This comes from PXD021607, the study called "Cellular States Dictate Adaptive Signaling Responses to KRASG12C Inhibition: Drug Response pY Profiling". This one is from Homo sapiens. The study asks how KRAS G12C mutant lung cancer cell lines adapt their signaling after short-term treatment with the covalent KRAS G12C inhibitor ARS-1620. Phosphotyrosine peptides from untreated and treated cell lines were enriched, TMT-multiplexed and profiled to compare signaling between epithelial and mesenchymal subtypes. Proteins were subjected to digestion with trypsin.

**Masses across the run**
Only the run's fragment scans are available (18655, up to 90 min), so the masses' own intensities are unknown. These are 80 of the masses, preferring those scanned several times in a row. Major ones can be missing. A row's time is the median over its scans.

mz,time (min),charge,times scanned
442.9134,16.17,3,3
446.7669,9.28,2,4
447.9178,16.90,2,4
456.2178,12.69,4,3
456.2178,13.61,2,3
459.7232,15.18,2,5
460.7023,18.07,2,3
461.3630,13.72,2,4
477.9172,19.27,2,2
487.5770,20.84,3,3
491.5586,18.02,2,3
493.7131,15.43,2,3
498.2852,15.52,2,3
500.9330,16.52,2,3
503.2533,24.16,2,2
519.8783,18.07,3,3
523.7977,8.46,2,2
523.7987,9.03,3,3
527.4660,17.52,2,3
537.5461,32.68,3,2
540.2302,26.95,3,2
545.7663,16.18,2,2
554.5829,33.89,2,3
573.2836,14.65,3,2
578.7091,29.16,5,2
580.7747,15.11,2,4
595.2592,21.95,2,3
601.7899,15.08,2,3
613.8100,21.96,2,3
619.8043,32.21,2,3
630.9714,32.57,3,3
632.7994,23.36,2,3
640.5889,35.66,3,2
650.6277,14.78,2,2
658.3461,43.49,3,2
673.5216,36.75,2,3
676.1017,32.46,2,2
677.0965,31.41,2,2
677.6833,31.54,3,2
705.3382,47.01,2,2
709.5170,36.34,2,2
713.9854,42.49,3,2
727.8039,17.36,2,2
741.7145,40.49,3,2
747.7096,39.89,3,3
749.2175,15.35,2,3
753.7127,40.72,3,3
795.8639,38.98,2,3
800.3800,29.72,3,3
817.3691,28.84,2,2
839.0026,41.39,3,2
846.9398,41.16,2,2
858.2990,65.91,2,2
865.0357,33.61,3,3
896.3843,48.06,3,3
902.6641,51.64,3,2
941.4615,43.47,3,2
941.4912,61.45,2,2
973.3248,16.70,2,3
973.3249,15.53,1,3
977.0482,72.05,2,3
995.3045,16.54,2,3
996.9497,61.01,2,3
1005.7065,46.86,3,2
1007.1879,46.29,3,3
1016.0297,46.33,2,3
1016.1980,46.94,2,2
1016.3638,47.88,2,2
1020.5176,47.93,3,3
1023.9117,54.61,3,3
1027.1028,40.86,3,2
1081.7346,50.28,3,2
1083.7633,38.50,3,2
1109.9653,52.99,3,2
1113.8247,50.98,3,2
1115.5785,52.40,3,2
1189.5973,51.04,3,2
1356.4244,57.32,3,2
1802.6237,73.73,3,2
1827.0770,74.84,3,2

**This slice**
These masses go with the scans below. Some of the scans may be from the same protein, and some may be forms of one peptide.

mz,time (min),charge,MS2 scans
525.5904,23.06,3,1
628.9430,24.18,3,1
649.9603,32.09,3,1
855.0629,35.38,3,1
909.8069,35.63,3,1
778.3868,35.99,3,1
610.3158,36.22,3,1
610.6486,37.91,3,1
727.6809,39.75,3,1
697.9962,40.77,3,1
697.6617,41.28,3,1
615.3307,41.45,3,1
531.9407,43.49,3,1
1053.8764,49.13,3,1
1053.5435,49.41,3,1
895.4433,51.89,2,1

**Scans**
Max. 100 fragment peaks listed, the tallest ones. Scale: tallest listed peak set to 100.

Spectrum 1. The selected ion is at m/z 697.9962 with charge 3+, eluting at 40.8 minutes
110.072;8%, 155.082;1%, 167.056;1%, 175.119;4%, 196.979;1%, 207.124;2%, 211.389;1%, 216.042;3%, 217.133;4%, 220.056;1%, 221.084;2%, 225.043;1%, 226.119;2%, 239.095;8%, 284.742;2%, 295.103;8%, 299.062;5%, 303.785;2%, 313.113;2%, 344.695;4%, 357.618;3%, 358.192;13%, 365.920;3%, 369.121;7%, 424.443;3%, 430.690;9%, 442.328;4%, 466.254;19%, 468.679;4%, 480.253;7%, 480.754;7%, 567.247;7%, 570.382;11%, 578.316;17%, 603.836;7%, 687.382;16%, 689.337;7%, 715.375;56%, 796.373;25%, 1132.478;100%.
Fragment assignments:
| m/z | ion |
|---|---|
| 110.072 | immonium H |
| 155.082 | int. PG |
| 175.119 | y1 |
| 216.042 | immonium Y(ph) |
| 226.119 | int. PGA |
| 358.192 | b4++ |
| 480.253 | b6++ |
| 480.754 | b6++ M+1 |
| 578.316 | b3 |
| 687.382 | a4 |
| 715.375 | b4 |
| 1132.478 | y10 |
Assignment: [+229.1629]-FNSHPFPGAAGY[+79.9663]PTYR as its M+1 isotope [very weak, 35%]; [+229.1629]-FNSHPFPGAAGYPTY[+79.9663]R as its M+1 isotope [very weak, 15%]; something unlisted [weak, 50%]

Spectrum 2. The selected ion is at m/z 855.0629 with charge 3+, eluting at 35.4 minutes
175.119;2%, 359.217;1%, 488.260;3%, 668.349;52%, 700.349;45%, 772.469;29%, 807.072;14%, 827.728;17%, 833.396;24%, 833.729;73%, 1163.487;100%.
Fragment assignments:
| m/z | ion |
|---|---|
| 175.119 | y1 |
| 359.217 | b1 |
| 488.260 | b2 |
| 700.349 | b7++ |
| 833.396 | p-CH4SO+++ |
| 833.729 | p-CH4SO+++ M+1 |
| 1163.487 | y9 |
Assignment: [+229.1629]-EEYEM[+15.9949]K[+229.1629]DPTNGY[+79.9663]YNVR as its M+1 isotope [very weak, 15%]; [+229.1629]-EEYEM[+15.9949]K[+229.1629]DPTNGYY[+79.9663]NVR as its M+1 isotope [very weak, 15%]; something unlisted [moderate, 70%]

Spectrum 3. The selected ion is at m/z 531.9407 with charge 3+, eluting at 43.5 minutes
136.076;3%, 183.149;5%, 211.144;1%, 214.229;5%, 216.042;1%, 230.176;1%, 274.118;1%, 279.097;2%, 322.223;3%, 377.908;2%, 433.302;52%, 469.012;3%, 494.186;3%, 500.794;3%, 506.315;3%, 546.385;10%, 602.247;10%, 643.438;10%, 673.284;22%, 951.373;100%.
Fragment assignments:
| m/z | ion |
|---|---|
| 136.076 | immonium Y |
| 183.149 | int. PI-CO |
| 211.144 | int. PI |
| 216.042 | immonium Y(ph) |
| 279.097 | int. YD |
| 322.223 | y4++ |
| 433.302 | y2 |
| 546.385 | y3 |
| 602.247 | b2 |
| 643.438 | y4 |
| 673.284 | b3 |
| 951.373 | b5 |
Assignment: [+229.1629]-Y[+79.9663]EAYDPIGK[+229.1629] [very strong, 98%]

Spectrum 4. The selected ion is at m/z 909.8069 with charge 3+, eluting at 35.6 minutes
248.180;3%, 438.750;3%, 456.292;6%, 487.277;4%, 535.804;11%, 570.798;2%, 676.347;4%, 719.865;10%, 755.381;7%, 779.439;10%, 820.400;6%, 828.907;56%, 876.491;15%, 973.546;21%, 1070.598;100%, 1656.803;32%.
Fragment assignments:
| m/z | ion |
|---|---|
| 828.907 | y15-NH3++ |
| 1656.803 | b12 |
Assignment: [+229.1629]-VYM[+15.9949]QSQANQITFGQPGLDIQSR as its M+1 isotope [weak, 45%]; something unlisted [weak, 55%]

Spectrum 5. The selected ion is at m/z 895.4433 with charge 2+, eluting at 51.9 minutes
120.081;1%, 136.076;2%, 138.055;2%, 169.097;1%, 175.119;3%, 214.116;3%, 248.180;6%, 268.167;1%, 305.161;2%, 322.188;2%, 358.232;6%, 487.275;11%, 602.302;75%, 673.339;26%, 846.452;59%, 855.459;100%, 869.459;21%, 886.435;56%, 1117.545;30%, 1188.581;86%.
Fragment assignments:
| m/z | ion |
|---|---|
| 120.081 | immonium F |
| 136.076 | immonium Y |
| 169.097 | int. AP |
| 175.119 | y1 |
| 268.167 | int. APV |
| 305.161 | y2-NH3 |
| 322.188 | y2 |
| 358.232 | b1 |
| 487.275 | b2 |
| 602.302 | b3 |
| 673.339 | b4 |
| 846.452 | p-H3PO4++ |
| 869.459 | b6 |
| 886.435 | p-H2O++ |
| 1117.545 | y9 |
| 1188.581 | y10 |
Assignment: [+229.1629]-QEDAPVVY[+79.9663]LGSFR [very strong, 99%]

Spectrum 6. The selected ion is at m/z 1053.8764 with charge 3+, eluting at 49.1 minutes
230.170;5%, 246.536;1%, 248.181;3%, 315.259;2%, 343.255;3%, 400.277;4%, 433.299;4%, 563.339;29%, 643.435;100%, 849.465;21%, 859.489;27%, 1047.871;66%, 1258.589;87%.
Fragment assignments:
| m/z | ion |
|---|---|
| 230.170 | intact tag |
| 315.259 | a1 |
| 343.255 | b1 |
| 400.277 | b2 |
| 433.299 | y2 |
| 563.339 | b3 |
| 643.435 | y4 |
| 859.489 | b6 |
Assignment: [+229.1629]-LGYPQAPPSGLERTPYEAY[+79.9663]DPIGK[+229.1629] as its M+2 isotope [very weak, 35%]; [+229.1629]-LGYPQAPPSGLERTPY[+79.9663]EAYDPIGK[+229.1629] as its M+2 isotope [very weak, 35%]; [+229.1629]-LGYPQAPPSGLERT[+79.9663]PYEAYDPIGK[+229.1629] as its M+2 isotope [very weak, 15%]; something unlisted [very weak, 15%]

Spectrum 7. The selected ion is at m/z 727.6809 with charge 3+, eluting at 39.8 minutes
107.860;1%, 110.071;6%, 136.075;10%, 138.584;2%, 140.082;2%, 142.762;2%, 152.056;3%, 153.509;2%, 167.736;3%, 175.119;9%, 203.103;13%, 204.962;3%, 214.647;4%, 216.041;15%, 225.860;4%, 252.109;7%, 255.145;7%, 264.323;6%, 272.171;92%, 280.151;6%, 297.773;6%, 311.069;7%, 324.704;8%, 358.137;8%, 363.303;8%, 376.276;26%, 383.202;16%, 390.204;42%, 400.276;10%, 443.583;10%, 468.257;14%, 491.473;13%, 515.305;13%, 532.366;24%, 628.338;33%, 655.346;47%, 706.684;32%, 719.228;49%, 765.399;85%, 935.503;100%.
Fragment assignments:
| m/z | ion |
|---|---|
| 110.071 | immonium H |
| 136.075 | immonium Y |
| 175.119 | y1 |
| 216.041 | immonium Y(ph) |
| 252.109 | int. HN |
| 255.145 | y2-NH3 |
| 272.171 | y2 |
| 383.202 | y6++ |
| 390.204 | b1 |
| 468.257 | y8++ |
| 628.338 | y5 |
| 655.346 | b4 |
| 765.399 | y6 |
| 935.503 | y8 |
Assignment: [+229.1629]-C[+57.0215]PPAY[+79.9663]TM[+15.9949]VGLHNLEPR as its M+1 isotope [moderate, 70%]; [+229.1629]-C[+57.0215]PPAYT[+79.9663]M[+15.9949]VGLHNLEPR as its M+1 isotope [very weak, 15%]

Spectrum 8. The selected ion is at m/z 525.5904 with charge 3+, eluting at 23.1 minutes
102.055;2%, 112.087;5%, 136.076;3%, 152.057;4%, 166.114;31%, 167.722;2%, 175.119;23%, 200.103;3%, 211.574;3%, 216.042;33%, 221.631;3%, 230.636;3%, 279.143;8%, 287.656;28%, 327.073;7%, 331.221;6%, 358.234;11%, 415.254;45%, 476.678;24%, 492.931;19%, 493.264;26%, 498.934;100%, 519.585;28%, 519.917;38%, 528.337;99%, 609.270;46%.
Fragment assignments:
| m/z | ion |
|---|---|
| 102.055 | immonium E |
| 112.087 | immonium R-NH3 |
| 136.076 | immonium Y |
| 166.114 | y2++ |
| 175.119 | y1 |
| 216.042 | immonium Y(ph) |
| 221.631 | y3-H2O++ |
| 230.636 | y3++ |
| 279.143 | y4-NH3++ |
| 287.656 | y4++ |
| 331.221 | y2 |
| 358.234 | b1 |
| 415.254 | b2 |
| 492.931 | p-H3PO4+++ |
| 493.264 | p-H3PO4+++ M+1 |
| 519.585 | p-H2O+++ |
| 519.917 | p-NH3+++ |
| 528.337 | b3 |
| 609.270 | y9++ |
Assignment: [+229.1629]-QGIY[+79.9663]TENERR [strong, 90%]; [+229.1629]-QGIYT[+79.9663]ENERR [very weak, 10%]

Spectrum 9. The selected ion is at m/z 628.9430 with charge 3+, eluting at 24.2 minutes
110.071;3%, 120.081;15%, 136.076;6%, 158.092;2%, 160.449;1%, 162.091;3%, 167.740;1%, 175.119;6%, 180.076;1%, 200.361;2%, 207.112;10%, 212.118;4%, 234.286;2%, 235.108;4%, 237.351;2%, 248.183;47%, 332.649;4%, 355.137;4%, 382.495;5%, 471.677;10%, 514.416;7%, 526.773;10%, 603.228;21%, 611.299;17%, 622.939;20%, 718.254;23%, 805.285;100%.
Fragment assignments:
| m/z | ion |
|---|---|
| 110.071 | immonium H |
| 120.081 | immonium F |
| 136.076 | immonium Y |
| 158.092 | y1-NH3 |
| 175.119 | y1 |
| 471.677 | y7++ |
| 603.228 | y4 |
| 622.939 | p-H2O+++ |
| 718.254 | y5 |
| 805.285 | y6 |
Assignment: [+229.1629]-FSYTSQHSDY[+79.9663]GQR [strong, 90%]

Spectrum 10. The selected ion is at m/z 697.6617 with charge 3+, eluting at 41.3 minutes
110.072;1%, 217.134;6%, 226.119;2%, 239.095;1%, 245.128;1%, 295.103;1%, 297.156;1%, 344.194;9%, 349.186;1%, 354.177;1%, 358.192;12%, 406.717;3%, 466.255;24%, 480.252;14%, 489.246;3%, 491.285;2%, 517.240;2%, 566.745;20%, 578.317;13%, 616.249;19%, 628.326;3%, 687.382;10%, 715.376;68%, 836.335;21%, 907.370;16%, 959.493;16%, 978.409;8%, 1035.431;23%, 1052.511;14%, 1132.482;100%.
Fragment assignments:
| m/z | ion |
|---|---|
| 110.072 | immonium H |
| 217.134 | int. PF-CO |
| 226.119 | int. PGA |
| 245.128 | int. PF |
| 297.156 | int. PGAA |
| 349.186 | b4-H2O++ |
| 354.177 | int. PGAAG |
| 358.192 | b4++ |
| 406.717 | b5++ |
| 480.252 | b6++ |
| 491.285 | b2 |
| 517.240 | int. PGAAGY |
| 566.745 | y10++ |
| 578.317 | b3 |
| 616.249 | y4 |
| 628.326 | b10++ |
| 687.382 | a4 |
| 715.376 | b4 |
| 836.335 | y6 |
| 907.370 | y7 |
| 959.493 | b6 |
| 978.409 | y8 |
| 1035.431 | y9 |
| 1132.482 | y10 |
Assignment: [+229.1629]-FNSHPFPGAAGYPTY[+79.9663]R [very strong, 98%]

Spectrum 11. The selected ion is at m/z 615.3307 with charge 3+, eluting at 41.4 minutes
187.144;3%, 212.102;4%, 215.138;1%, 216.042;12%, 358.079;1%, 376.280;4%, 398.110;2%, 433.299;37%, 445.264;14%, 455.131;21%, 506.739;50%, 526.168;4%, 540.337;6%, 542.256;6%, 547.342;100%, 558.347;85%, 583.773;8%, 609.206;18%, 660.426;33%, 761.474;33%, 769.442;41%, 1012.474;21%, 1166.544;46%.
Fragment assignments:
| m/z | ion |
|---|---|
| 187.144 | int. TI-CO |
| 212.102 | int. PN |
| 215.138 | int. TI |
| 216.042 | immonium Y(ph) |
| 358.079 | int. NY[+79.9663] |
| 376.280 | y1 |
| 433.299 | y2 |
| 445.264 | b3 |
| 455.131 | int. PNY[+79.9663] |
| 526.168 | int. PNY[+79.9663]A |
| 540.337 | b4-H2O |
| 547.342 | y3 |
| 558.347 | b4 |
| 660.426 | y4 |
| 761.474 | y5 |
| 769.442 | b6 |
| 1012.474 | b7 |
| 1166.544 | b9-H2O |
Assignment: [+229.1629]-AGSLPNY[+79.9663]ATINGK[+229.1629] [very strong, 99%]

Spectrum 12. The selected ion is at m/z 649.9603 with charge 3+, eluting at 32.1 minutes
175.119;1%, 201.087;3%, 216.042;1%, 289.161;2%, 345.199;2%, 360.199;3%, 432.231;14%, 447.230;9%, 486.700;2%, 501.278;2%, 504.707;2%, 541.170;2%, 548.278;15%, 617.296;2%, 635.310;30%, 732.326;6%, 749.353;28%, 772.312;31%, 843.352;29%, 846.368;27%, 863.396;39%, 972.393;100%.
Fragment assignments:
| m/z | ion |
|---|---|
| 175.119 | y1 |
| 201.087 | int. AE |
| 216.042 | immonium Y(ph) |
| 289.161 | y2 |
| 345.199 | b1 |
| 360.199 | y3 |
| 432.231 | b2 |
| 447.230 | y4 |
| 541.170 | int. PY[+79.9663]AE |
| 548.278 | y5 |
| 617.296 | p-H3PO4+++ |
| 635.310 | y6 |
| 732.326 | y7-NH3 |
| 749.353 | y7 |
| 772.312 | b4 |
| 843.352 | b5 |
| 846.368 | y8-NH3 |
| 863.396 | y8 |
| 972.393 | b6 |
Assignment: [+229.1629]-DSPY[+79.9663]AEINNSTSANR [very strong, 98%]

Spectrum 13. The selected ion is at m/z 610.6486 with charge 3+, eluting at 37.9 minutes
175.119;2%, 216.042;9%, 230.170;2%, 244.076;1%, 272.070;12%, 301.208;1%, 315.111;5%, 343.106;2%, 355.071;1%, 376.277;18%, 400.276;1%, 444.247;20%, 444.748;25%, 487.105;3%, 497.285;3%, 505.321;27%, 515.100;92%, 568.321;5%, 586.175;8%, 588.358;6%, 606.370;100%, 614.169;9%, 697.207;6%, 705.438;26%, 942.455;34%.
Fragment assignments:
| m/z | ion |
|---|---|
| 175.119 | y1 |
| 216.042 | immonium Y(ph) |
| 230.170 | intact tag |
| 301.208 | b1 |
| 400.276 | b2 |
| 444.247 | y8++ |
| 444.748 | y8++ M+1 |
| 497.285 | y5 |
| 568.321 | y6 |
| 942.455 | b6 |
Assignment: [+229.1629]-AVLY[+79.9663]ADYRAPGPAR as its M+1 isotope [strong, 85%]; something unlisted [very weak, 15%]

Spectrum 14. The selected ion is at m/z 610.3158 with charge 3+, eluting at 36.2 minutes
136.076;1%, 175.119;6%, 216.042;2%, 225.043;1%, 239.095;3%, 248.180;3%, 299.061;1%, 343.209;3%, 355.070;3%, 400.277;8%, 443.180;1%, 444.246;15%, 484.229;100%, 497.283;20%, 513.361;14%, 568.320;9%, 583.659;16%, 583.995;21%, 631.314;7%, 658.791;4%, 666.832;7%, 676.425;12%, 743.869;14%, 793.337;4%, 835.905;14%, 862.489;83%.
Fragment assignments:
| m/z | ion |
|---|---|
| 136.076 | immonium Y |
| 175.119 | y1 |
| 216.042 | immonium Y(ph) |
| 343.209 | y3 |
| 400.277 | b2 |
| 484.229 | y8++ |
| 497.283 | y5 |
| 513.361 | b3 |
| 568.320 | y6 |
| 631.314 | b8++ |
| 658.791 | y11++ |
| 666.832 | b9++ |
| 676.425 | b4 |
| 743.869 | b11++ |
| 862.489 | b6 |
Assignment: [+229.1629]-AVLYADY[+79.9663]RAPGPAR [very strong, 99%]

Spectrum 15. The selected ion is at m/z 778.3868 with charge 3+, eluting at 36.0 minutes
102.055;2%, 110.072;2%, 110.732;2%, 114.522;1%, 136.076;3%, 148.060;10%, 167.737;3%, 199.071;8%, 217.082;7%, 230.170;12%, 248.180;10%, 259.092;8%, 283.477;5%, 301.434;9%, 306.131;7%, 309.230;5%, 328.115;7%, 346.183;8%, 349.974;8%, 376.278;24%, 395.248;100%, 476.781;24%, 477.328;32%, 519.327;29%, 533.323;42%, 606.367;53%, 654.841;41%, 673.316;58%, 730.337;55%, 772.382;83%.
Fragment assignments:
| m/z | ion |
|---|---|
| 102.055 | immonium E |
| 136.076 | immonium Y |
| 230.170 | intact tag |
| 376.278 | y1 |
| 395.248 | b3++ |
| 476.781 | b4++ |
| 477.328 | y2 |
| 533.323 | b5++ |
| 606.367 | y3 |
| 654.841 | b6++ |
| 772.382 | p-H2O+++ |
Assignment: [+229.1629]-K[+229.1629]SDYLY[+79.9663]SC[+57.0215]GDETK[+229.1629] [very strong, 98%]

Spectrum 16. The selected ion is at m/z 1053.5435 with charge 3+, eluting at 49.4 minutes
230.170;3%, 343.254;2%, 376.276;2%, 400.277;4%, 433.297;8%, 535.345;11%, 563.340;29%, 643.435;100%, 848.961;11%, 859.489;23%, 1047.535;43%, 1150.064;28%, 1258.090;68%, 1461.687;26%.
Fragment assignments:
| m/z | ion |
|---|---|
| 230.170 | intact tag |
| 343.254 | b1 |
| 376.276 | y1 |
| 400.277 | b2 |
| 433.297 | y2 |
| 535.345 | a3 |
| 563.340 | b3 |
| 643.435 | y4 |
| 848.961 | b14++ |
| 859.489 | b6 |
| 1047.535 | p-NH3+++ |
| 1150.064 | y18++ |
| 1258.090 | b20++ |
| 1461.687 | y10 |
Assignment: [+229.1629]-LGYPQAPPSGLERTPYEAY[+79.9663]DPIGK[+229.1629] as its M+1 isotope [moderate, 65%]; [+229.1629]-LGYPQAPPSGLERTPY[+79.9663]EAYDPIGK[+229.1629] as its M+1 isotope [very weak, 25%]

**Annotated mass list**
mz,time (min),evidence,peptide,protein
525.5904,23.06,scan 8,[+229.1629]-QGIY[+79.9663]TENERR (site uncertain),GPR143
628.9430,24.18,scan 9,[+229.1629]-FSYTSQHSDY[+79.9663]GQR,KIRREL1
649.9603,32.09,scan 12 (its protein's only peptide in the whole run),[+229.1629]-DSPY[+79.9663]AEINNSTSANR,MEGF10 (rests on one peptide)
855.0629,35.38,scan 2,[+229.1629]-EEYEM[+15.9949]K[+229.1629]DPTNGY[+79.9663]YNVR as its M+1 isotope (only a guess),"KIRREL1, if the peptide is right"
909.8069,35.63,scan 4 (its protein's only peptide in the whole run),[+229.1629]-VYM[+15.9949]QSQANQITFGQPGLDIQSR as its M+1 isotope (only a guess),"SPRED1, if the peptide is right (rests on one peptide)"
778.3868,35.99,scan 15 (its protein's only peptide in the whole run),[+229.1629]-K[+229.1629]SDYLY[+79.9663]SC[+57.0215]GDETK[+229.1629],SPRED1 (rests on one peptide)
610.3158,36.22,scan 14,[+229.1629]-AVLYADY[+79.9663]RAPGPAR,KIRREL1
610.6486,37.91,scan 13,[+229.1629]-AVLY[+79.9663]ADYRAPGPAR as its M+1 isotope,KIRREL1
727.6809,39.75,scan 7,[+229.1629]-C[+57.0215]PPAY[+79.9663]TM[+15.9949]VGLHNLEPR as its M+1 isotope (site uncertain),PRAG1
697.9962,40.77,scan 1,[+229.1629]-FNSHPFPGAAGY[+79.9663]PTYR as its M+1 isotope (only a guess),"KIRREL1, if the peptide is right"
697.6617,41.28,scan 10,[+229.1629]-FNSHPFPGAAGYPTY[+79.9663]R,KIRREL1
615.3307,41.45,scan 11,[+229.1629]-AGSLPNY[+79.9663]ATINGK[+229.1629],TNS1
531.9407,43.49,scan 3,[+229.1629]-Y[+79.9663]EAYDPIGK[+229.1629],KIRREL1
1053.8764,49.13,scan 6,[+229.1629]-LGYPQAPPSGLERTPYEAY[+79.9663]DPIGK[+229.1629] as its M+2 isotope (site uncertain),KIRREL1
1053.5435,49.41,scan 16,[+229.1629]-LGYPQAPPSGLERTPYEAY[+79.9663]DPIGK[+229.1629] as its M+1 isotope (site uncertain),KIRREL1
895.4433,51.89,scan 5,[+229.1629]-QEDAPVVY[+79.9663]LGSFR,PRAG1

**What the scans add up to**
- Scans 3, 6, 9, 10, 13, 14 and 16: 5 peptides of Kin of IRRE-like protein 1 (KIRREL1, Q96J84). These scans cover residues 619-632, 690-729 and 736-748 of its 757 residues. Scans 1 and 2 may belong here too.
- Scans 5 and 7: 2 peptides of Inactive tyrosine-protein kinase PRAG1 (PRAG1, Q86YV5). These scans cover residues 125-137 and 155-170 of its 1406 residues.